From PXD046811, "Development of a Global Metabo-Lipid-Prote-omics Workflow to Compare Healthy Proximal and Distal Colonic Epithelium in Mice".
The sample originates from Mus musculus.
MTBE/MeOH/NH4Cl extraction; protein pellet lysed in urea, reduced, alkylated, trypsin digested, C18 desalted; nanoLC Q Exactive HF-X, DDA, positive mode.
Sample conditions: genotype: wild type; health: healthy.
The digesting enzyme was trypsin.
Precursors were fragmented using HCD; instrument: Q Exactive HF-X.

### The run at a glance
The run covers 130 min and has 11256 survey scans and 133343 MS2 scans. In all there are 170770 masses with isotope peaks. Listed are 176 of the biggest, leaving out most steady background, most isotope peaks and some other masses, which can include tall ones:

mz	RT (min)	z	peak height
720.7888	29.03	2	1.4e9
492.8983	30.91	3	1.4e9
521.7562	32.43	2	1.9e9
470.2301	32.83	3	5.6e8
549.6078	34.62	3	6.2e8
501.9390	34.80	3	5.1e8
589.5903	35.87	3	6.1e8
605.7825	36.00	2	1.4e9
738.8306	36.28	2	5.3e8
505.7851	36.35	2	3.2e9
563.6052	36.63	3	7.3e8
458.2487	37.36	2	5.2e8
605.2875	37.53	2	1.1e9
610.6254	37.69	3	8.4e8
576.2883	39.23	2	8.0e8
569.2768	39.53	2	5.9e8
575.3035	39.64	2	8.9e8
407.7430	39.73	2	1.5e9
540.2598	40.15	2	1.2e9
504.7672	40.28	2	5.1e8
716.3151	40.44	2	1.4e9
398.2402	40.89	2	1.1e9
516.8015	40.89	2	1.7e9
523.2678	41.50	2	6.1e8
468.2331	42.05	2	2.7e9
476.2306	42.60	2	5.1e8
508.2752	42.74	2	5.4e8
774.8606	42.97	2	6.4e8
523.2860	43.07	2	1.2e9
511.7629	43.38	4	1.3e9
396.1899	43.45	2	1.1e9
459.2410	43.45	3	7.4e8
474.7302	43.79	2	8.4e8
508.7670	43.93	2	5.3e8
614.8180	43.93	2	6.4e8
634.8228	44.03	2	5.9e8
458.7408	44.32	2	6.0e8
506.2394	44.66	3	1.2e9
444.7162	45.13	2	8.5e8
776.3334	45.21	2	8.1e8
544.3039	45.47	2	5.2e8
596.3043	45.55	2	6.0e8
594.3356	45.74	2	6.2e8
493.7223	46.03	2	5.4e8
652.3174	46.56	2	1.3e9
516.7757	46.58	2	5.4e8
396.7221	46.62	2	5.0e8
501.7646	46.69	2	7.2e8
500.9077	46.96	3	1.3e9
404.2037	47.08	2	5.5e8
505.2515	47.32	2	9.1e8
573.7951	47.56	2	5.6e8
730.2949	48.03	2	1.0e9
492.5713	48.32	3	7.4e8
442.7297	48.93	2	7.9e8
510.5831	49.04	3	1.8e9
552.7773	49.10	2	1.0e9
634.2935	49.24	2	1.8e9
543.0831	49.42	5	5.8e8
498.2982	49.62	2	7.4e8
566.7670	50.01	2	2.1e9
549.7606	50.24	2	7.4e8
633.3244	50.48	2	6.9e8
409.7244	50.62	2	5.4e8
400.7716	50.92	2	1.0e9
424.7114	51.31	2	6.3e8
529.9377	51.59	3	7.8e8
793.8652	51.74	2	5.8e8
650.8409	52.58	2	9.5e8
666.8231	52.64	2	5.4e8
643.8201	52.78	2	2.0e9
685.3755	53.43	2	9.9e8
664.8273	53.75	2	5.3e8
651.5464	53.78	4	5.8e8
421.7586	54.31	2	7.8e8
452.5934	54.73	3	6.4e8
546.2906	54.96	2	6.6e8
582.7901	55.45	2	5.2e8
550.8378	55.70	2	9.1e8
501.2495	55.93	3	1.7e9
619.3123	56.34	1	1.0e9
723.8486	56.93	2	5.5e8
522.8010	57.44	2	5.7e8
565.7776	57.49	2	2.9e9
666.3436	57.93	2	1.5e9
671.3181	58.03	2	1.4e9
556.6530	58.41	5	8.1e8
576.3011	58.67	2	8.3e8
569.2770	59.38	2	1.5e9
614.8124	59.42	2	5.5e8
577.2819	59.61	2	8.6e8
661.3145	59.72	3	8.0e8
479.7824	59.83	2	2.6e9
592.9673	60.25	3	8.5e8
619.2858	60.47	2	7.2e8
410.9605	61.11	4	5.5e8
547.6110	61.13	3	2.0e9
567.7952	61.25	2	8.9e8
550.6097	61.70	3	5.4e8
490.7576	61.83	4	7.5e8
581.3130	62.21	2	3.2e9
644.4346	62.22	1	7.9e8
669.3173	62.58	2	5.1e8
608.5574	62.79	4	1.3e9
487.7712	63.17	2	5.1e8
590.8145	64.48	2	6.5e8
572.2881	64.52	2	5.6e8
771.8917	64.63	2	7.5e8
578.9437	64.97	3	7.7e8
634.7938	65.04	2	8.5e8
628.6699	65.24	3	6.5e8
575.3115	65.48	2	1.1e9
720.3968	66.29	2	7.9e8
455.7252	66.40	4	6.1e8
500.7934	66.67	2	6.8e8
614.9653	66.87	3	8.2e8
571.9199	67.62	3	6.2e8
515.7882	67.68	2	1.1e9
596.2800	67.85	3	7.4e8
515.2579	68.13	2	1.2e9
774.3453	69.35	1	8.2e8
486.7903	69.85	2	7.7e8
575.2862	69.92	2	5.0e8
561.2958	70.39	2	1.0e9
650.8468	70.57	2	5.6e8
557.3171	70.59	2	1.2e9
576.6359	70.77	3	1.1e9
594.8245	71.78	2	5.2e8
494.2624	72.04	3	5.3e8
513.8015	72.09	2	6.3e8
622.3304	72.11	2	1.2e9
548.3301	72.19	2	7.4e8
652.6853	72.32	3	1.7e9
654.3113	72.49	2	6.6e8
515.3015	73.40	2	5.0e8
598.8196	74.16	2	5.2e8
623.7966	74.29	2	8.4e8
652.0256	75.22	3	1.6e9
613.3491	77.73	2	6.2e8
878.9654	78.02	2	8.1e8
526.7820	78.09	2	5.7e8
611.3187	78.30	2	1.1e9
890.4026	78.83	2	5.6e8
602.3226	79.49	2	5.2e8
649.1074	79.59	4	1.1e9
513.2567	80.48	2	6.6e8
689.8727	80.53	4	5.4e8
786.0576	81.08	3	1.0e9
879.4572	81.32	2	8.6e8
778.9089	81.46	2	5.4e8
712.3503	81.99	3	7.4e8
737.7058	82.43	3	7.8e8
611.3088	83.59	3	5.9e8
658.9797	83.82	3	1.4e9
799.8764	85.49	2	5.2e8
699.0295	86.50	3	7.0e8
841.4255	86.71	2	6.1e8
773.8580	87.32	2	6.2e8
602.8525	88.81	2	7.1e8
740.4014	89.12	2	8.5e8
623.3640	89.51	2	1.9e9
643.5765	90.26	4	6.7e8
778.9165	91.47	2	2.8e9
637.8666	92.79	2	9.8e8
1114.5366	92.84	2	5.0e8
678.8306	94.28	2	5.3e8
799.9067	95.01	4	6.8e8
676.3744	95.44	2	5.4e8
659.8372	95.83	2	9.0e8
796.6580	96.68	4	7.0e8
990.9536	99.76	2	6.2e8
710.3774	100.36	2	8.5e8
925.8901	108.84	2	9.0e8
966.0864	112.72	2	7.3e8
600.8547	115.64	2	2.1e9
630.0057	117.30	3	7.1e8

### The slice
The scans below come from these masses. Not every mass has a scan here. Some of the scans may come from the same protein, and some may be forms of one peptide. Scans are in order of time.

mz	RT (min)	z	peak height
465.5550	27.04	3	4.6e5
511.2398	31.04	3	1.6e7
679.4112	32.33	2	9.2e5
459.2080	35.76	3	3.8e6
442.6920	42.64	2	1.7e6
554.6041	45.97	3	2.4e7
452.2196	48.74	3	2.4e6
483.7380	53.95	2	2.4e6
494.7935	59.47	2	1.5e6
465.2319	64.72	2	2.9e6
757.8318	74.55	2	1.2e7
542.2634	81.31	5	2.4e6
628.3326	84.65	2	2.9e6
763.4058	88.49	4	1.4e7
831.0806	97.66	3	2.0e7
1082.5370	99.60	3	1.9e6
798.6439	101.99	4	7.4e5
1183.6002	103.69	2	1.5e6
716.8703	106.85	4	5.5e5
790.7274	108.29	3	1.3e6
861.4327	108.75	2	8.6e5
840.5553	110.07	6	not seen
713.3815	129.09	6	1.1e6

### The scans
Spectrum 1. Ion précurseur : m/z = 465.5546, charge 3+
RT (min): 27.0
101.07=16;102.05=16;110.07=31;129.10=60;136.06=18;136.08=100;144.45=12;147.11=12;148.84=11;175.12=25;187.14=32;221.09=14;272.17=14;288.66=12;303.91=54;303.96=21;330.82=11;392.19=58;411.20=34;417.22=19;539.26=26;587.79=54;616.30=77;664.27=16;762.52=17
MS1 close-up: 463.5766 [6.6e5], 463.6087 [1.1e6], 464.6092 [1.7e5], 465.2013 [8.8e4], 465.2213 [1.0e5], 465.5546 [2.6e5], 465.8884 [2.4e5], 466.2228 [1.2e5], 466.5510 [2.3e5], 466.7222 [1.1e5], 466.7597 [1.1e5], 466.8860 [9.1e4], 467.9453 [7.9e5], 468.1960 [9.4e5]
Matched peaks: 102.05 [E immonium], 136.08 [Y immonium], 175.12 [y1], 221.09 [b2], 288.66 [y4++], 392.19 [y9+++], 411.20 [y10+++], 417.22 [y6++], 539.26 [y8++], 587.79 [y9++], 616.30 [y10++]
Candidates, best first:
  YGPEDKENMRR: 0.99

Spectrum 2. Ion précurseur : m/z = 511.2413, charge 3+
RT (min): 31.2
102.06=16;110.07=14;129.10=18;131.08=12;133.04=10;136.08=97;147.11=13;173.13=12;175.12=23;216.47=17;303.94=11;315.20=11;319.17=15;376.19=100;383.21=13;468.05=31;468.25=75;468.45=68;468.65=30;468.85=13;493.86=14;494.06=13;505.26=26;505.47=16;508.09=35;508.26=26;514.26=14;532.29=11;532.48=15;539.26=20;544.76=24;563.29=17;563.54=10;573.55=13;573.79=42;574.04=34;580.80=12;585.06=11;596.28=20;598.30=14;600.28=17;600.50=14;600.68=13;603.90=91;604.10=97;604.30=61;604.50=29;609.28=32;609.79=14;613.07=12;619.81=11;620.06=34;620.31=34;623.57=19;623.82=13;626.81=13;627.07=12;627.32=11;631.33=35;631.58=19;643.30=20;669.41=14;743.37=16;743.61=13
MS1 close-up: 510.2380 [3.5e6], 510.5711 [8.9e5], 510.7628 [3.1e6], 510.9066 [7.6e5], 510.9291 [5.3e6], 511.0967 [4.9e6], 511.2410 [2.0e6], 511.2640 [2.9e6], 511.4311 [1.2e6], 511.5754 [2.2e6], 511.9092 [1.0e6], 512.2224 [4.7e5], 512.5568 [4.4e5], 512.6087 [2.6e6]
Matched peaks: 102.06 [E immonium], 110.07 [H immonium], 133.04 [C(cam) immonium], 175.12 [y1], 383.21 [y3], 514.26 [y4], 643.30 [y5]
Candidates, best first:
  RQLTC(+57.02)TEEMAHR: 0.75

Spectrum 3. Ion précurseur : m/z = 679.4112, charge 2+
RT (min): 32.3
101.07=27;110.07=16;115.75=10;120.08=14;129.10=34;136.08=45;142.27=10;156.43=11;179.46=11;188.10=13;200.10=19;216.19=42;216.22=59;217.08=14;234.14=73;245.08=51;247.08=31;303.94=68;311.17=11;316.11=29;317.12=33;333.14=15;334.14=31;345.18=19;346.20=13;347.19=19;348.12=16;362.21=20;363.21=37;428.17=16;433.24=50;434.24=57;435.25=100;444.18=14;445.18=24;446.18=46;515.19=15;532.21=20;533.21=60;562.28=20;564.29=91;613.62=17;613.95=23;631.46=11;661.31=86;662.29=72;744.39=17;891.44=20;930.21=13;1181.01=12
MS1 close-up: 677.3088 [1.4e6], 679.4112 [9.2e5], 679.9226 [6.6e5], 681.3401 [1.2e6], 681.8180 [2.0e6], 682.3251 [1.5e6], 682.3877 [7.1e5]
Matched peaks: 101.07 [Q immonium], 129.10 [y1-H2O], 200.10 [b2], 234.14 [y2], 345.18 [y3-NH3], 362.21 [y3]
Candidates, best first:
  AQLNTKKVLQSK: 0.25

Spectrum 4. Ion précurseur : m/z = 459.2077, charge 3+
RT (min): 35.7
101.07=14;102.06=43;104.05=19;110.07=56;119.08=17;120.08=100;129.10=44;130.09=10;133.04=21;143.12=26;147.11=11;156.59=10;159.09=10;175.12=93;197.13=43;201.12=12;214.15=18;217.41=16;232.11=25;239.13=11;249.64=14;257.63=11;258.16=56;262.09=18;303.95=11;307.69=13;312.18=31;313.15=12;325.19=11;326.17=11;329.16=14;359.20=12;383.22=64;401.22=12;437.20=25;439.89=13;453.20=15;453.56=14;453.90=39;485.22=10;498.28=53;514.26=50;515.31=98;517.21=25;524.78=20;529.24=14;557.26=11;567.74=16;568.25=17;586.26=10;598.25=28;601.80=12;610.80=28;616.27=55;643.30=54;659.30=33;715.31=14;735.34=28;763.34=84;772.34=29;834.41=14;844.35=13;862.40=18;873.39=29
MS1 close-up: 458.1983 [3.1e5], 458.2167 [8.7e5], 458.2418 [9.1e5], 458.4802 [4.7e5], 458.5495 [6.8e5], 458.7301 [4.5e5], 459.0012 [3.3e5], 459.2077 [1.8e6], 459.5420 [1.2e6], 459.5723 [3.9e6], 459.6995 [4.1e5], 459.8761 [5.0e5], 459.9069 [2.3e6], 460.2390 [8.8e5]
Matched peaks: 101.07 [a1], 102.06 [E immonium], 104.05 [M immonium], 110.07 [H immonium], 133.04 [C(cam) immonium], 156.59 [y2++], 175.12 [y1], 214.15 [a2], 257.63 [y4++], 312.18 [y2], 313.15 [y5-H2O++], 325.19 [b3-H2O], 326.17 [b3-NH3], 383.22 [y3], 437.20 [y7++], 453.20 [parent-H2O+++], 485.22 [b4-H2O], 514.26 [y4], 517.21 [y8++], 567.74 [y9++], 586.26 [b5-H2O], 643.30 [y5], 715.31 [b6-H2O], 772.34 [y6], 844.35 [b7-H2O], 873.39 [y7]
Candidates, best first:
  QLTC(+57.02)TEEMAHR: 0.99

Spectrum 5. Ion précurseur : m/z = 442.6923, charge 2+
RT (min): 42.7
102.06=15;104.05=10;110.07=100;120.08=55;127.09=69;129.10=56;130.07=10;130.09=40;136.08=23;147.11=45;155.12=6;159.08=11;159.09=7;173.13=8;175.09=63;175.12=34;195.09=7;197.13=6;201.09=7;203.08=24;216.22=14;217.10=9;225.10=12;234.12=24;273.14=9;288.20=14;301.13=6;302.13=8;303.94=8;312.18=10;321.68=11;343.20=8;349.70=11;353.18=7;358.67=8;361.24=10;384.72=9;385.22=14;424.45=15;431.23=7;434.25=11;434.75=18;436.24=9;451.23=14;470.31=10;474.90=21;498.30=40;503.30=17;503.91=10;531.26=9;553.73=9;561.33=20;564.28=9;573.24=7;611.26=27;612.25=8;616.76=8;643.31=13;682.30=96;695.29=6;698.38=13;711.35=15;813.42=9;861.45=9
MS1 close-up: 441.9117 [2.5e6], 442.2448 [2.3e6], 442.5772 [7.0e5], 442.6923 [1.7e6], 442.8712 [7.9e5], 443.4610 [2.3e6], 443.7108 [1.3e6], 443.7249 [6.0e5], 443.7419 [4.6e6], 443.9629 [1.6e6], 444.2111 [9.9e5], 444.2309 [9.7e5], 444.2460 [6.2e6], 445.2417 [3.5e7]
Matched peaks: 102.06 [E immonium], 104.05 [M immonium], 120.08 [F immonium], 175.09 [a2], 175.12 [y1], 203.08 [b2], 451.23 [y3], 611.26 [y4], 682.30 [y5]
Candidates, best first:
  AMAC(+57.02)FER: 0.95

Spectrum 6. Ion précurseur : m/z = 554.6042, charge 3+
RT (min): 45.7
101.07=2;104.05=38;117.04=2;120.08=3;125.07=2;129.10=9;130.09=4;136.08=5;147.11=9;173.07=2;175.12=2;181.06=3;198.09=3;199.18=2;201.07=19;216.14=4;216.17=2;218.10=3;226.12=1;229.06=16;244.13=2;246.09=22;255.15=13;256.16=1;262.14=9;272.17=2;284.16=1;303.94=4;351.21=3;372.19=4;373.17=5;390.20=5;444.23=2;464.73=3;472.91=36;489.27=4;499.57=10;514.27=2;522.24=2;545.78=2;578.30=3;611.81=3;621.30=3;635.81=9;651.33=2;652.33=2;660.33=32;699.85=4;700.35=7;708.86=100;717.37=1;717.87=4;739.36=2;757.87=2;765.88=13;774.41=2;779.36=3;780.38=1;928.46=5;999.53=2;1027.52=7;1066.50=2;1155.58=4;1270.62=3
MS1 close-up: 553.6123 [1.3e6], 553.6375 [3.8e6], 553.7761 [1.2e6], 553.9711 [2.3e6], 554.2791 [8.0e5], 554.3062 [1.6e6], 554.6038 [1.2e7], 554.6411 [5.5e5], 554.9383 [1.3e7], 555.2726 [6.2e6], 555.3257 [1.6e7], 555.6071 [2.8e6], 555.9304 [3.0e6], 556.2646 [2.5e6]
Matched peaks: 101.07 [Q immonium], 104.05 [M immonium], 129.10 [y1-H2O], 130.09 [y1-NH3], 136.08 [Y immonium], 147.11 [y1], 218.10 [a2], 229.06 [b2-NH3], 244.13 [y2-H2O], 246.09 [b2], 262.14 [y2], 351.21 [int PPR], 372.19 [y3-H2O], 373.17 [y3-NH3], 390.20 [y3], 472.91 [y12+++], 489.27 [y4], 611.81 [y10++], 651.33 [y11-H2O++], 652.33 [y5], 660.33 [y11++], 699.85 [y12-H2O++], 700.35 [y12-NH3++], 708.86 [y12++], 739.36 [y6], 765.88 [y13++], 1066.50 [y9]
Candidates, best first:
  MNPPRPETSYVQDK: 0.99

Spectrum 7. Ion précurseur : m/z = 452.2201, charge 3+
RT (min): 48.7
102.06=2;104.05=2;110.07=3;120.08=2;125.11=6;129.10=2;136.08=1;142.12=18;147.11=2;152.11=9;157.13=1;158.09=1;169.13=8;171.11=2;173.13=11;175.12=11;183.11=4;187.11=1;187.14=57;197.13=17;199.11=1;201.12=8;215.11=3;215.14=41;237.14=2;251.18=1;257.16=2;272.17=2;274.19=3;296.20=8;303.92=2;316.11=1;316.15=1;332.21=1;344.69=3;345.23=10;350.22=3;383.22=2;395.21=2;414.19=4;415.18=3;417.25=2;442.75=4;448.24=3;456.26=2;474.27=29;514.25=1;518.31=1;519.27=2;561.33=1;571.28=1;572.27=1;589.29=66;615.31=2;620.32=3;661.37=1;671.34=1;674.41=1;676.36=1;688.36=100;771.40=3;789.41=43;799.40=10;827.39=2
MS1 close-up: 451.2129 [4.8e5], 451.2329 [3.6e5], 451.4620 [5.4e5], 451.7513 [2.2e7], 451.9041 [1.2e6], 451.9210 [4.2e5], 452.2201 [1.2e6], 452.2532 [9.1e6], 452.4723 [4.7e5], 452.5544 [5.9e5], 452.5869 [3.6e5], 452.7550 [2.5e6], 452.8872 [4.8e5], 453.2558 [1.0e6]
Matched peaks: 104.05 [M immonium], 110.07 [H immonium], 158.09 [y1-NH3], 171.11 [a2], 175.12 [y1], 199.11 [b2], 383.22 [y3], 414.19 [y7++], 514.25 [y4], 615.31 [y5], 827.39 [y7]
Candidates, best first:
  TPTLDPDTMHAR: 0.90
Probably co-isolated: LTVDEAVR (2+, m/z 451.75): 215.14 [b2], 274.19 [y2], 345.23 [y3], 474.27 [y4], 589.29 [y5], 688.36 [y6], 789.41 [y7]

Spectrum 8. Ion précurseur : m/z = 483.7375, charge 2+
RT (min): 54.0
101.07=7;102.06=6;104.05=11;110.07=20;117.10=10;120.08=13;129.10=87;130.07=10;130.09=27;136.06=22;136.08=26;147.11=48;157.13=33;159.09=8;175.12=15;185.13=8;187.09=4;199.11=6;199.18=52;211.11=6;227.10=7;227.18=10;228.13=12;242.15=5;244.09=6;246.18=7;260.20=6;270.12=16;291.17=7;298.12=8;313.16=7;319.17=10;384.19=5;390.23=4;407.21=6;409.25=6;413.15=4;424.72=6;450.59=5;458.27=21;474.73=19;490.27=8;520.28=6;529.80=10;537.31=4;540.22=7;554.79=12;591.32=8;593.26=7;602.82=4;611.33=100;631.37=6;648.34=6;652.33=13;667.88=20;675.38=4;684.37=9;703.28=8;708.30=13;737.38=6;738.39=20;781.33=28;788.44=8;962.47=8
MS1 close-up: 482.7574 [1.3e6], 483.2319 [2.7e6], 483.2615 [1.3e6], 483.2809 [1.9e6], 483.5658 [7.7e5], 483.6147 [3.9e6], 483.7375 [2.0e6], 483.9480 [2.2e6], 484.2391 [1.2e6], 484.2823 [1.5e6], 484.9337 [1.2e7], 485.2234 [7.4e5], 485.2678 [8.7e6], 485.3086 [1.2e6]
Matched peaks: 101.07 [a1], 129.10 [y1-H2O], 130.09 [y1-NH3], 136.08 [Y immonium], 147.11 [y1], 159.09 [W immonium], 246.18 [y2], 298.12 [b2-NH3], 409.25 [y3], 413.15 [b3-NH3], 474.73 [parent-H2O++], 520.28 [y4-NH3], 537.31 [y4], 540.22 [b4-H2O], 652.33 [y5], 703.28 [b5-H2O]
Candidates, best first:
  QWDQYVK: 0.99

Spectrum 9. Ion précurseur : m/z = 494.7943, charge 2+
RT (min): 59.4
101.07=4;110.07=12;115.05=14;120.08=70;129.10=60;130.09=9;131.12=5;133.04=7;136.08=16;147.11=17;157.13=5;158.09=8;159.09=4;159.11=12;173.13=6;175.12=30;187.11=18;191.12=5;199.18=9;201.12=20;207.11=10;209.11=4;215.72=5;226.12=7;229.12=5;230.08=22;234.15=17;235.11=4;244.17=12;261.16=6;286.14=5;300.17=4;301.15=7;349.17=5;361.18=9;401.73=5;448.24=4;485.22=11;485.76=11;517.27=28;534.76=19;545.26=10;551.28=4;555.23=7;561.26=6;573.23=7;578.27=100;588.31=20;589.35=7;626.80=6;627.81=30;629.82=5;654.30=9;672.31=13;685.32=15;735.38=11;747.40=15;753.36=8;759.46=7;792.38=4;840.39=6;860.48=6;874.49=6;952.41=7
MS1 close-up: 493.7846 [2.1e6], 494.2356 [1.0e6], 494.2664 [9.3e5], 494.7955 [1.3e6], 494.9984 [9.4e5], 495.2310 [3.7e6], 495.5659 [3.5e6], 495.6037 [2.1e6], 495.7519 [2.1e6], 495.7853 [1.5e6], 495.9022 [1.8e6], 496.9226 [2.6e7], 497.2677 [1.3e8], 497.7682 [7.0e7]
Matched peaks: 129.10 [y1-H2O], 130.09 [y1-NH3], 147.11 [y1], 159.09 [W immonium], 234.15 [y2], 349.17 [y3], 448.24 [y4], 747.40 [y6], 860.48 [y7]
Candidates, best first:
  KIWLVDSK: 0.90

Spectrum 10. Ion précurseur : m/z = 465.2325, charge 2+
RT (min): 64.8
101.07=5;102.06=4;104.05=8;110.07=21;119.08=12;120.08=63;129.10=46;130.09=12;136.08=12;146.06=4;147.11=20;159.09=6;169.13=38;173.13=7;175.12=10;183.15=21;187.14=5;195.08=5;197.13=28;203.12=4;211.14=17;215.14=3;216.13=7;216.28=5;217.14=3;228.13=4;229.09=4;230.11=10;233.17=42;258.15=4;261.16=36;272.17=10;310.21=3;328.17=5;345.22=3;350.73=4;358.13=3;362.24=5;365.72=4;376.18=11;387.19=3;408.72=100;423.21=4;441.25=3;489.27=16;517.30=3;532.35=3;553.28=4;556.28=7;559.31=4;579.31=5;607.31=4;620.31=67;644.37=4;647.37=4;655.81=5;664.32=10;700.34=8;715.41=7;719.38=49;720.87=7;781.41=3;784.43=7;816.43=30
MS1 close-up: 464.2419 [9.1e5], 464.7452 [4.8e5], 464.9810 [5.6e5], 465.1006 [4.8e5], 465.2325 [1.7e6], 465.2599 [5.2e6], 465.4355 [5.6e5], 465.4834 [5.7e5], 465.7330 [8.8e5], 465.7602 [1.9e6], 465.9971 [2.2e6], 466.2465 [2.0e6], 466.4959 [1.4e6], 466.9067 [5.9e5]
Matched peaks: 101.07 [Q immonium], 104.05 [M immonium], 120.08 [F immonium], 129.10 [y1-H2O], 130.09 [y1-NH3], 147.11 [y1], 230.11 [b2], 553.28 [y4], 700.34 [y5]
Candidates, best first:
  TQFFQMK: 0.90
Probably co-isolated: LPVMLDGGK (2+, m/z 465.26): 211.14 [b2], 261.16 [y3], 310.21 [b3], 376.18 [y4], 441.25 [b4], 489.27 [y5], 620.31 [y6], 719.38 [y7], 816.43 [y8]

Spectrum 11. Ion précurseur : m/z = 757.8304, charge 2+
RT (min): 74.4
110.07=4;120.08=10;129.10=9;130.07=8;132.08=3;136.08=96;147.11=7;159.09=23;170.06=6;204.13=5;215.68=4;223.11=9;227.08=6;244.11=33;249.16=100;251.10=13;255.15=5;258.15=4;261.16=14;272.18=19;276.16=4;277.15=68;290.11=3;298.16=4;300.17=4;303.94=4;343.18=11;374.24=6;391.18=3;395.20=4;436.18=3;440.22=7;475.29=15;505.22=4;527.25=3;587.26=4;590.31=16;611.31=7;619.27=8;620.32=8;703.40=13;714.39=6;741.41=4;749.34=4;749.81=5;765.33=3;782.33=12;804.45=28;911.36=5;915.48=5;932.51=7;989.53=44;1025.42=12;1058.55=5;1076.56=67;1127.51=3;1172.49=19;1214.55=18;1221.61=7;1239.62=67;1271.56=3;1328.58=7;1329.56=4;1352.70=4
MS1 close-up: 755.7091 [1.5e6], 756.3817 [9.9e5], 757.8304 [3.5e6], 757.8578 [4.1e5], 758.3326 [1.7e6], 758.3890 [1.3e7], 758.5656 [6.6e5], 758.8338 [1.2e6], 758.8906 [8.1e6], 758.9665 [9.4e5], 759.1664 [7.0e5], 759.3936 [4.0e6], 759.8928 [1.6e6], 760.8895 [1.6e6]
Matched peaks: 120.08 [F immonium], 129.10 [y1-H2O], 136.08 [Y immonium], 147.11 [y1], 159.09 [W immonium], 244.11 [b2], 258.15 [y2-H2O], 276.16 [y2], 343.18 [b3], 391.18 [y3], 505.22 [y4], 587.26 [b5-NH3], 619.27 [y5], 782.33 [y6], 1025.42 [y8], 1172.49 [y9], 1271.56 [y10], 1328.58 [y11]
Candidates, best first:
  WGVFNEYNNDEK: 0.99
Probably co-isolated: YLYSGQTLDTLGGK (2+, m/z 758.39): 204.13 [y2], 261.16 [y3], 277.15 [b2], 374.24 [y4], 440.22 [b3], 475.29 [y5], 527.25 [b4], 590.31 [y6], 703.40 [y7], 804.45 [y8], 932.51 [y9], 989.53 [y10], 1076.56 [y11], 1239.62 [y12], 1352.70 [y13]

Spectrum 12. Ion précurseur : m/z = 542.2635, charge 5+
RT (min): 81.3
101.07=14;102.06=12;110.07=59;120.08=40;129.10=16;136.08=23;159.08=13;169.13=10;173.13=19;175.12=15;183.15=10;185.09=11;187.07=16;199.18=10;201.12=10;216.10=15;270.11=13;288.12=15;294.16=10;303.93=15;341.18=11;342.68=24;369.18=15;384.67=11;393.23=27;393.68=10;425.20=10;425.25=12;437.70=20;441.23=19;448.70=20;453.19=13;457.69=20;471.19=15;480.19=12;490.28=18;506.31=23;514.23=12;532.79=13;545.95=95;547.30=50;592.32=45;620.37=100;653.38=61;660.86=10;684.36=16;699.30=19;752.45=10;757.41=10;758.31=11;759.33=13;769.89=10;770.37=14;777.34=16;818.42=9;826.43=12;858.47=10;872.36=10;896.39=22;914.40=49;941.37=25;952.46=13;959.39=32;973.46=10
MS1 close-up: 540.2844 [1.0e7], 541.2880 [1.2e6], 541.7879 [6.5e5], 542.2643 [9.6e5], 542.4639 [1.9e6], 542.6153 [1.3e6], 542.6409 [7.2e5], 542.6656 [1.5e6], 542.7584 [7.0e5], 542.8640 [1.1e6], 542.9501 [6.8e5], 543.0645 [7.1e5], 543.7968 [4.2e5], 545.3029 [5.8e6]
Matched peaks: 110.07 [H immonium], 120.08 [F immonium], 136.08 [Y immonium], 173.13 [int SL-CO], 175.12 [y1], 185.09 [int PS], 201.12 [int SL], 342.68 [y6++], 393.23 [y3], 471.19 [b9-H2O++], 480.19 [b9++], 490.28 [y4], 545.95 [y15+++], 547.30 [y5], 592.32 [y11++], 660.86 [y12++], 684.36 [y6], 758.31 [b7], 769.89 [y14++], 818.42 [y15++], 826.43 [y8], 872.36 [b8], 941.37 [b9-H2O], 959.39 [b9]
Candidates, best first:
  LGDHGYDNSLPSMHPFLAAHGPAFR: 0.99

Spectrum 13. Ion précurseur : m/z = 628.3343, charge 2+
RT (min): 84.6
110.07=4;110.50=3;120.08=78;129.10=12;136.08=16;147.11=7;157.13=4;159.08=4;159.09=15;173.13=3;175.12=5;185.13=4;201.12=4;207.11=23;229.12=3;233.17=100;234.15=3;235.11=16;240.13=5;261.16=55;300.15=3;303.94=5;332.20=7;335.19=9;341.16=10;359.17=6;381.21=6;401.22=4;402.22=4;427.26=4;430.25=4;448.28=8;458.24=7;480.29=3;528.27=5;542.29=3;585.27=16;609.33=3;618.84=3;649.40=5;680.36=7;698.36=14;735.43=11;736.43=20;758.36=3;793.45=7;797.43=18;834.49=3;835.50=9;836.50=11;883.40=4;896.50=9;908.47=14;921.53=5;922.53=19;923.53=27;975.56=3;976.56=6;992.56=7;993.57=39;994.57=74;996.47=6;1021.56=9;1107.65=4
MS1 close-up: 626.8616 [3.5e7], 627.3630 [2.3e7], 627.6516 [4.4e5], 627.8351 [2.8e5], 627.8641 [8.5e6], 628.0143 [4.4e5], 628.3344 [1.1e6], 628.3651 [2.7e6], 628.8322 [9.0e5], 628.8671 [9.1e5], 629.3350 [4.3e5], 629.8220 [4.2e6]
Matched peaks: 129.10 [y1-H2O], 136.08 [Y immonium], 147.11 [y1], 201.12 [y2-NH3], 207.11 [a2], 235.11 [b2], 381.21 [y3], 480.29 [y4], 609.33 [y5], 680.36 [y6], 793.45 [y7], 908.47 [y8], 1021.56 [y9]
Candidates, best first:
  AYIDLAEVYAK: 0.90
Probably co-isolated: FLASVSTVLTSK (2+, m/z 626.86): 234.15 [y2], 261.16 [b2], 332.20 [b3], 335.19 [y3], 448.28 [y4], 735.43 [y7], 834.49 [y8], 921.53 [y9], 992.56 [y10]

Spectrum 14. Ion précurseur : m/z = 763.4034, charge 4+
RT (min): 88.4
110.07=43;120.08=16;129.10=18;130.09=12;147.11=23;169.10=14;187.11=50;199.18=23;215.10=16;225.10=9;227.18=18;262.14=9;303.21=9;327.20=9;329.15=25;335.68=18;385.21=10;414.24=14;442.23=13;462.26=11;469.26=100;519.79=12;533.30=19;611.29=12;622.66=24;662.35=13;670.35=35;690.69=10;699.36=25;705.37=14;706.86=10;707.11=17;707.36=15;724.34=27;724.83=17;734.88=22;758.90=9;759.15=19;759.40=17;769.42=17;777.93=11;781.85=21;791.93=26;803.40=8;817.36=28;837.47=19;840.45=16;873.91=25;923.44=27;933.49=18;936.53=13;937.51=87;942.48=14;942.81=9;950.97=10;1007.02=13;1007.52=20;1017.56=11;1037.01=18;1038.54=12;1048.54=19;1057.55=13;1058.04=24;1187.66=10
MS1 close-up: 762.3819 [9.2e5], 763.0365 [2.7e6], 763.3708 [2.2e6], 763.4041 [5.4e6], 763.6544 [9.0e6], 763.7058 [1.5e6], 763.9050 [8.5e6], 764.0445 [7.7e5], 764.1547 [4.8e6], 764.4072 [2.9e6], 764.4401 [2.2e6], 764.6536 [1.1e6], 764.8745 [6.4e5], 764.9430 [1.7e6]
Matched peaks: 110.07 [H immonium], 120.08 [F immonium], 129.10 [y1-H2O], 130.09 [y1-NH3], 147.11 [y1], 169.10 [int PA], 199.18 [a2], 225.10 [int SH], 227.18 [b2], 262.14 [y2], 335.68 [y6++], 385.21 [y7++], 462.26 [y4], 469.26 [y9++], 519.79 [y10++], 533.30 [y5], 611.29 [b5], 622.66 [b17+++], 670.35 [y6], 705.37 [b19+++], 706.86 [y26++++], 707.11 [y26++++ 13C], 707.36 [y26++++ 13C2], 734.88 [y14++], 758.90 [parent-H2O++++], 759.15 [parent-NH3++++], 759.40 [parent-NH3++++ 13C], 769.42 [y7], 791.93 [b14++], 803.40 [y15++], 837.47 [b7], 840.45 [y8], 933.49 [b17++], 936.53 [b8], 937.51 [y9], 950.97 [y18++], 1007.02 [b18++], 1007.52 [y19++], 1048.54 [b19-H2O++], 1057.55 [b19++], 1058.04 [y20++]
Candidates, best first:
  LLSHC(+57.02)LLVTLASHHPADFTPAVHASLDK: 0.99

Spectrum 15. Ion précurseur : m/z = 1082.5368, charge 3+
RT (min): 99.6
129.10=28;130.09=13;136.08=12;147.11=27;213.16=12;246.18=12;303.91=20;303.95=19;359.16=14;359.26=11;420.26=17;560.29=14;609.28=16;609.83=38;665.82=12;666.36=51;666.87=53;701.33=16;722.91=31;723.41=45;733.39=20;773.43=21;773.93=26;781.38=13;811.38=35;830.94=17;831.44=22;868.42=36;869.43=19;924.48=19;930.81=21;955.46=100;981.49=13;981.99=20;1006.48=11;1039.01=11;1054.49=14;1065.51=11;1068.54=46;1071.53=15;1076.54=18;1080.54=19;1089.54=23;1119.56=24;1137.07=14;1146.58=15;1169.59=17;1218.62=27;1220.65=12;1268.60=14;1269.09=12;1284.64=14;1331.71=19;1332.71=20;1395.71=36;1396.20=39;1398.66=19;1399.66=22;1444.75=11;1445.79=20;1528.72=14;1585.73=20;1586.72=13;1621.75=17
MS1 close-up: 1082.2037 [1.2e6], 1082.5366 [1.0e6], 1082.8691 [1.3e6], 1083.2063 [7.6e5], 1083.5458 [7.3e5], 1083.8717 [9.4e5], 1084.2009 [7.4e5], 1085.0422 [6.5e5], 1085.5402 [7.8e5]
Matched peaks: 129.10 [b2++], 130.09 [y1-NH3], 136.08 [Y immonium], 147.11 [y1], 213.16 [int IV], 246.18 [y2], 359.26 [y3], 420.26 [b3], 560.29 [b10++], 609.83 [b11++], 666.36 [b12++], 666.87 [b12++ 13C], 722.91 [b13++], 723.41 [b13++ 13C], 733.39 [b6], 773.43 [b14++], 773.93 [b14++ 13C], 781.38 [y6], 830.94 [b15++], 831.44 [b15++ 13C], 868.42 [y7], 955.46 [y8], 981.49 [b18++], 981.99 [b18++ 13C], 1006.48 [b9], 1068.54 [y9], 1076.54 [parent-NH3+++], 1080.54 [b20-NH3++], 1119.56 [b10], 1137.07 [b21-NH3++], 1169.59 [y10], 1218.62 [b11], 1331.71 [b12], 1332.71 [b12 13C], 1398.66 [y12], 1399.66 [y12 13C]
Candidates, best first:
  KKYPTDGSEIVLLTDGEDNTISSC(+57.02)FDLVK at M+1: 0.65
  KKYPTDGSEIVLLTDGEDN(+0.98)TISSC(+57.02)FDLVK: 0.10

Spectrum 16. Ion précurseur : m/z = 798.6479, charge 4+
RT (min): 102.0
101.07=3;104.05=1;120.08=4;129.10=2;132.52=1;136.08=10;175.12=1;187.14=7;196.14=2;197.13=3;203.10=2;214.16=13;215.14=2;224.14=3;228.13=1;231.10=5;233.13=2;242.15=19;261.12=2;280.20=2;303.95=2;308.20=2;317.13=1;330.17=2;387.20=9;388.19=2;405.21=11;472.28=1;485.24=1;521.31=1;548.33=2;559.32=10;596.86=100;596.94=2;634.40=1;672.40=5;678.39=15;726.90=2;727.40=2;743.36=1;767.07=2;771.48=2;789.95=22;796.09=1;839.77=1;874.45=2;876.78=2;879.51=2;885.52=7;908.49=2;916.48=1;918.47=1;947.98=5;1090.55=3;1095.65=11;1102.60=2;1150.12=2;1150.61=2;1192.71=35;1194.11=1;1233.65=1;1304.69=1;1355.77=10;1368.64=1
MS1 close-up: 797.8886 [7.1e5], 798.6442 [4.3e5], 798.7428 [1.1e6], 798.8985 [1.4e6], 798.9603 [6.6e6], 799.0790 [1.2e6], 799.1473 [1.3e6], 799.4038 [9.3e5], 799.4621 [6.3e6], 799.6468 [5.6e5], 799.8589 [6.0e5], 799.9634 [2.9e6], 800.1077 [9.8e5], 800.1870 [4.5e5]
Matched peaks: 101.07 [Q immonium], 104.05 [M immonium], 120.08 [F immonium], 129.10 [y1-H2O], 203.10 [a2], 231.10 [b2], 726.90 [y12++], 727.40 [y12++ 13C], 767.07 [y20+++], 796.09 [y21+++], 839.77 [y22+++], 879.51 [y7], 1150.12 [y20++]
Candidates, best first:
  TEMGQQMSPSELSHPVPLSFEPVKNFFK: 0.60
Probably co-isolated: QIYPPINVLPSLSR (2+, m/z 798.96): 175.12 [y1], 242.15 [b2], 405.21 [b3], 559.32 [y5], 672.40 [y6], 771.48 [y7], 885.52 [y8], 1095.65 [y10], 1192.71 [y11], 1355.77 [y12]

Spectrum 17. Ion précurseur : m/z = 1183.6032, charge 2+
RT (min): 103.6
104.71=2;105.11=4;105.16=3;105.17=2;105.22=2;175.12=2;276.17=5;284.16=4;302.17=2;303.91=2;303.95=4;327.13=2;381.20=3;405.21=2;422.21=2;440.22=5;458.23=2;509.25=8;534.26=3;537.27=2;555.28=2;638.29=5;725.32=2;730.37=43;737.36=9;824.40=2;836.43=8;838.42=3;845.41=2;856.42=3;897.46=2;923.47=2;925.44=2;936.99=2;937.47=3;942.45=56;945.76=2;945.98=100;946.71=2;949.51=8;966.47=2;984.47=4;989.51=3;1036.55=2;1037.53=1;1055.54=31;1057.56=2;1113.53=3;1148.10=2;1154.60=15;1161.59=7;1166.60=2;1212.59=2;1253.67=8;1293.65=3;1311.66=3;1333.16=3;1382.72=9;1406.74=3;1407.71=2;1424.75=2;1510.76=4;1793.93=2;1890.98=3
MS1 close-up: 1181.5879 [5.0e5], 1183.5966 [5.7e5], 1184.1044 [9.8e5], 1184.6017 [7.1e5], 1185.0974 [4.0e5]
Matched peaks: 175.12 [y1], 276.17 [y2], 284.16 [b3-H2O], 302.17 [b3], 381.20 [int PPW], 405.21 [y3], 458.23 [b5-H2O], 509.25 [int PPWQ], 534.26 [y4], 555.28 [b6-H2O], 638.29 [int PPWQE], 730.37 [y6], 737.36 [int PPWQEV], 838.42 [b8-H2O], 845.41 [y7], 856.42 [b8], 897.46 [y15++], 925.44 [y8-NH3], 936.99 [y16-H2O++], 937.47 [y16-NH3++], 942.45 [y8], 945.98 [y16++], 966.47 [b9-H2O], 984.47 [b9], 989.51 [y17++], 1037.53 [y9-H2O], 1055.54 [y9], 1113.53 [b10], 1154.60 [y10], 1212.59 [b11], 1253.67 [y11], 1293.65 [b12-H2O], 1311.66 [b12], 1382.72 [y12], 1406.74 [b13-H2O], 1407.71 [b13-NH3], 1424.75 [b13], 1510.76 [y13], 1793.93 [y15], 1890.98 [y16]
Candidates, best first:
  TSLSSPPWQEVVLPDPVEETR: 0.99

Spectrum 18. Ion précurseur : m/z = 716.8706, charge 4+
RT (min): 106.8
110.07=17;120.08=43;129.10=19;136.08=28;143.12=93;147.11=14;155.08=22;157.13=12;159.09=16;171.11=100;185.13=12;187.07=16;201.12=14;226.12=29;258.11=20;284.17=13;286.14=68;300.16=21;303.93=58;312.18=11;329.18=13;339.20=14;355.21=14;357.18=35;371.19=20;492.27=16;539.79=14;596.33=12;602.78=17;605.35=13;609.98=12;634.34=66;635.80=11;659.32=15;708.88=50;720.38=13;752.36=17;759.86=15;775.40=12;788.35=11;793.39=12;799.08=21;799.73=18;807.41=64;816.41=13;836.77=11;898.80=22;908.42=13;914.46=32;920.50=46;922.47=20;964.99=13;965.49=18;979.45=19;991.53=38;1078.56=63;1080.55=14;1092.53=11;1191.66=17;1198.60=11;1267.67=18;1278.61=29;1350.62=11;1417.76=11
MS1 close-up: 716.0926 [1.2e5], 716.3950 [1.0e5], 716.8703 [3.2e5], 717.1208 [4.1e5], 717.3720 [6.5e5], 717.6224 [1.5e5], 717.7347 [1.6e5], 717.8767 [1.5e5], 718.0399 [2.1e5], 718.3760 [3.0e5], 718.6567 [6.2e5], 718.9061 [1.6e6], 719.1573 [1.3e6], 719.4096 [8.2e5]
Matched peaks: 110.07 [H immonium], 129.10 [y1-H2O], 143.12 [a2], 147.11 [y1], 155.08 [int PG], 157.13 [int AL-CO], 171.11 [b2], 185.13 [int AL], 187.07 [int AD], 201.12 [int LS], 226.12 [int PGA], 258.11 [int ADA], 284.17 [y2], 286.14 [b3], 300.16 [int DAL], 329.18 [a4], 339.20 [int LPGA], 355.21 [y3], 357.18 [b4], 492.27 [y4], 539.79 [y10++], 596.33 [y11++], 605.35 [y5], 708.88 [y14++], 720.38 [y6], 775.40 [y23+++], 793.39 [b17-NH3++], 799.08 [y24+++], 807.41 [y7], 836.77 [y25+++], 898.80 [y27+++], 920.50 [y8], 922.47 [y28+++], 991.53 [y9], 1078.56 [y10], 1191.66 [y11]
Candidates, best first:
  VADALAN(+0.98)AAGHLDDLPGALSALSDLHAHK: 0.65
  VADALANAAGHLDDLPGALSALSDLHAHK at M+1: 0.20

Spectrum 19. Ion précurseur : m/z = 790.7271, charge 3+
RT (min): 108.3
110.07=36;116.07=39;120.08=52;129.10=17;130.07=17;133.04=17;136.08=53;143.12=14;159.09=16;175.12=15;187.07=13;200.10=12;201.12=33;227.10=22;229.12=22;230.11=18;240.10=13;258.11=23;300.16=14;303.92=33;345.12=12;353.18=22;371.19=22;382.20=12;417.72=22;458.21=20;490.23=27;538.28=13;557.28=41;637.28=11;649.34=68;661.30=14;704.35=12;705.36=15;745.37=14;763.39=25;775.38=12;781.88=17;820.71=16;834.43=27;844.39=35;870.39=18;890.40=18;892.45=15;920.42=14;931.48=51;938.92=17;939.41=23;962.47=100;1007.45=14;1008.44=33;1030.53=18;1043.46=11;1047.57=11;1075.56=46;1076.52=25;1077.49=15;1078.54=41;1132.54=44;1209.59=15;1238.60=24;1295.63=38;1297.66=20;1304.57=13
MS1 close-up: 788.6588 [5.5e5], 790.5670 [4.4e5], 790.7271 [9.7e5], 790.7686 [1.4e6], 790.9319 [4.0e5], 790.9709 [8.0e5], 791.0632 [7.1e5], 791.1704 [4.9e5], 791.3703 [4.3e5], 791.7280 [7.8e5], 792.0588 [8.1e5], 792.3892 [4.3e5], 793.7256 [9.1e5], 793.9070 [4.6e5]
Matched peaks: 110.07 [H immonium], 120.08 [F immonium], 136.08 [Y immonium], 159.09 [W immonium], 382.20 [b6++], 417.72 [b7++], 490.23 [y4], 538.28 [b9++], 745.37 [b6-H2O], 763.39 [b6], 834.43 [b7], 962.47 [b8], 1047.57 [a9], 1075.56 [b9], 1132.54 [y10], 1295.63 [b11]
Candidates, best first:
  RVFSSWAQLYGITFSHPSWT: 0.90

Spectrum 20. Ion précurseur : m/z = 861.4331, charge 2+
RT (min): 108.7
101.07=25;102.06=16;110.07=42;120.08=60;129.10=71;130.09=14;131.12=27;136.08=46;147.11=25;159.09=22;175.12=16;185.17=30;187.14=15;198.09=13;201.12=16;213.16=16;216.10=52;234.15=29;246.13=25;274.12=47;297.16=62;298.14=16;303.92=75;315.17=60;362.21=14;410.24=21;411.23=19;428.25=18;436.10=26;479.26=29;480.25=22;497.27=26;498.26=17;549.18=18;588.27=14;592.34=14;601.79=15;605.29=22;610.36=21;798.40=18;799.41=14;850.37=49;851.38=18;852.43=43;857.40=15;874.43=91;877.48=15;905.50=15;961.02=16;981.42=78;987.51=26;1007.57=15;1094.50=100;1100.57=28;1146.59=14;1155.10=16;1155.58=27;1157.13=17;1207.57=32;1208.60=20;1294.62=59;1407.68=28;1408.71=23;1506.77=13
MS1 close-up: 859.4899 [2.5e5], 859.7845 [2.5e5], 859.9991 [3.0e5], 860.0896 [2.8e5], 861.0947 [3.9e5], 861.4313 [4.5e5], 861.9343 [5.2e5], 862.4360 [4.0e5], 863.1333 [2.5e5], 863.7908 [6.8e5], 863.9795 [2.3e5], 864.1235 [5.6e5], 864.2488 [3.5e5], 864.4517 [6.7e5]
Matched peaks: 101.07 [a1], 102.06 [E immonium], 129.10 [y1-H2O], 130.09 [y1-NH3], 147.11 [y1], 185.17 [int VL-CO], 198.09 [b2-H2O], 201.12 [int LS], 213.16 [int VL], 216.10 [b2], 234.15 [y2], 297.16 [b3-H2O], 298.14 [b3-NH3], 315.17 [b3], 362.21 [y3], 410.24 [b4-H2O], 411.23 [b4-NH3], 428.25 [b4], 497.27 [b5-H2O], 498.26 [b5-NH3], 588.27 [y5-NH3], 605.29 [y5], 610.36 [b6-H2O], 850.37 [y7], 852.43 [parent-H2O++], 981.42 [y8], 1094.50 [y9], 1100.57 [b10-NH3], 1207.57 [y10], 1294.62 [y11], 1407.68 [y12], 1506.77 [y13]
Candidates, best first:
  QSVLSIIMNMNEQSK: 0.99

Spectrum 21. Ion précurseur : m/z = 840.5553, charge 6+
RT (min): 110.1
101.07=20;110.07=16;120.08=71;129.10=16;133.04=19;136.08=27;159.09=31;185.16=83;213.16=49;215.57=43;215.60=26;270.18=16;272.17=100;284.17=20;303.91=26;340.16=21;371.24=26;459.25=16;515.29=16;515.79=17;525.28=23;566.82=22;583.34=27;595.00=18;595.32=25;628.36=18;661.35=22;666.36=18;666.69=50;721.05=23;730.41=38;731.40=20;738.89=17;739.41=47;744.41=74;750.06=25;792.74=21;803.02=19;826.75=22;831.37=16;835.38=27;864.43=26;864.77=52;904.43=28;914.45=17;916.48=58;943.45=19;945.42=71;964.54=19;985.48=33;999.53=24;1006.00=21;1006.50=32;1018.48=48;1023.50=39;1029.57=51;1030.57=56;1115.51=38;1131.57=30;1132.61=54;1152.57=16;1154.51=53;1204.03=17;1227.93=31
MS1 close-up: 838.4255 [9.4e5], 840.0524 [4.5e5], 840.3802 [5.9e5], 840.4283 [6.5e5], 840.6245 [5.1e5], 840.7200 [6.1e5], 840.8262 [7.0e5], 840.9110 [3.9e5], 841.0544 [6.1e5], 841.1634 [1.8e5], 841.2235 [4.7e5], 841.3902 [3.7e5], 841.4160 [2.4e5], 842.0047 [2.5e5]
Matched peaks: no ion series assigned
Candidates, best first: no peptide assigned

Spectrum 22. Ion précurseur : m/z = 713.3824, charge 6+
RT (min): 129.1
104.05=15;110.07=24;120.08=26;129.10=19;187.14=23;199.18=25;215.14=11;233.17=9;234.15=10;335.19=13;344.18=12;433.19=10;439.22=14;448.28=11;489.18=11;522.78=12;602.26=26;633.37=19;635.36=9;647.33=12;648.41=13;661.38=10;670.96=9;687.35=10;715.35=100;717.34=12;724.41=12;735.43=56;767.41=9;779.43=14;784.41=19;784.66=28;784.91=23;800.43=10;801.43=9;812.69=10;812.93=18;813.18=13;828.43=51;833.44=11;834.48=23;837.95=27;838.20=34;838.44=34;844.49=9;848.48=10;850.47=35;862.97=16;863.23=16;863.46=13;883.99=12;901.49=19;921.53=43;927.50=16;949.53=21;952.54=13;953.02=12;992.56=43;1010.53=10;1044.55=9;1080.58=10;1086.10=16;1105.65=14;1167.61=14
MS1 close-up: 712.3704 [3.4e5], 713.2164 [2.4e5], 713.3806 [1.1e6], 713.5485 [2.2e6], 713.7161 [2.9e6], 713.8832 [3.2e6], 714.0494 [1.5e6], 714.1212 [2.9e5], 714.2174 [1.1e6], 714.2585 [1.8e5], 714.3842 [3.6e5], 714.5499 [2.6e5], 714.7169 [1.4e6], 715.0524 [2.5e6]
Matched peaks: 110.07 [H immonium], 120.08 [F immonium], 129.10 [y1-H2O], 187.14 [int TL-CO], 199.18 [a2], 215.14 [int TL], 234.15 [y2], 335.19 [y3], 433.19 [int ASHH], 448.28 [y4], 489.18 [int LSHC(+47.98)], 602.26 [b5], 635.36 [y18+++], 687.35 [a6], 715.35 [b6], 724.41 [y21+++], 735.43 [y7], 800.43 [a7], 828.43 [b7], 848.48 [y16++], 883.99 [y17++], 901.49 [y26+++], 921.53 [y9], 927.50 [b8], 952.54 [y18++], 992.56 [y10], 1010.53 [b9-H2O], 1086.10 [y21++], 1105.65 [y11]
Candidates, best first:
  LLSHC(+47.98)LLVTLASHHPADFTPAVHASLDKFLASVSTVLTSK: 0.20
  LLSHC(+47.98)LLVTLASHHPADFTPAVHASLDKFIASVSTVLTSK: 0.20

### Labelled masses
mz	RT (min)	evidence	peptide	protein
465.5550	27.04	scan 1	YGPEDKENMRR	Enpp4
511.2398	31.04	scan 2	RQLTC(+57.02)TEEMAHR (uncertain)	Nherf2, if the peptide is right
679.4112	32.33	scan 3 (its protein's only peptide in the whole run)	AQLNTKKVLQSK (only a guess)	Pwwp2a, if the peptide is right (rests on one peptide)
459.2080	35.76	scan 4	QLTC(+57.02)TEEMAHR	Nherf2
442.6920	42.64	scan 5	AMAC(+57.02)FER	Ifit1bl2
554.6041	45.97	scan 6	MNPPRPETSYVQDK	Clca1
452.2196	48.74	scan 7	TPTLDPDTMHAR	Trim14
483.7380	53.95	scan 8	QWDQYVK	Pctp
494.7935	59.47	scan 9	KIWLVDSK	Me1
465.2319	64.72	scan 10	TQFFQMK	Ifit1bl2
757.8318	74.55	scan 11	WGVFNEYNNDEK	Clca1
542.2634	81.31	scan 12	LGDHGYDNSLPSMHPFLAAHGPAFR	Enpp4
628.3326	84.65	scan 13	AYIDLAEVYAK	Ifit1bl2
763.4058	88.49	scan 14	LLSHC(+57.02)LLVTLASHHPADFTPAVHASLDK	Hba (or a close relative)
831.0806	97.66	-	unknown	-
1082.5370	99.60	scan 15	KKYPTDGSEIVLLTDGEDNTISSC(+57.02)FDLVK at M+1 (uncertain)	Clca1, if the peptide is right
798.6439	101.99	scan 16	TEMGQQMSPSELSHPVPLSFEPVKNFFK (uncertain)	Trim14, if the peptide is right
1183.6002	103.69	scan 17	TSLSSPPWQEVVLPDPVEETR	Mrpl21
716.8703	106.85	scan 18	VADALAN(+0.98)AAGHLDDLPGALSALSDLHAHK (uncertain)	a variant or close relative of Hba
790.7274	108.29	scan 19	RVFSSWAQLYGITFSHPSWT	St6galnac6
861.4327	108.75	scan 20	QSVLSIIMNMNEQSK	Mtmr6
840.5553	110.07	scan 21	unknown	-
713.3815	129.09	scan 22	LLSHC(+47.98)LLVTLASHHPADFTPAVHASLDKFLASVSTVLTSK (only a guess)	Hba (or a close relative), if the peptide is right

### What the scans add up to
- Scans 1 and 12: 2 peptides of Bis(5'-adenosyl)-triphosphatase enpp4 (Enpp4, Q8BTJ4). These scans cover residues 198-208 and 336-360 of its 456 residues.
- Scans 5, 10 and 13: 3 peptides of Interferon induced protein with tetratricopeptide repeats 1B like 2 (Ifit1bl2, Q3U687). These scans cover residues 165-171, 295-301 and 336-346 of its 466 residues.
- Scans 6 and 11: 2 peptides of Calcium-activated chloride channel regulator 1 (Clca1, Q9D7Z6). These scans cover residues 163-174 and 710-723 of its 913 residues. Scan 15 may belong here too.
- Scans 14 and 18: 2 peptides of Hemoglobin subunit alpha (Hba, P01942) or of its close relatives. Scan 22 may belong here too.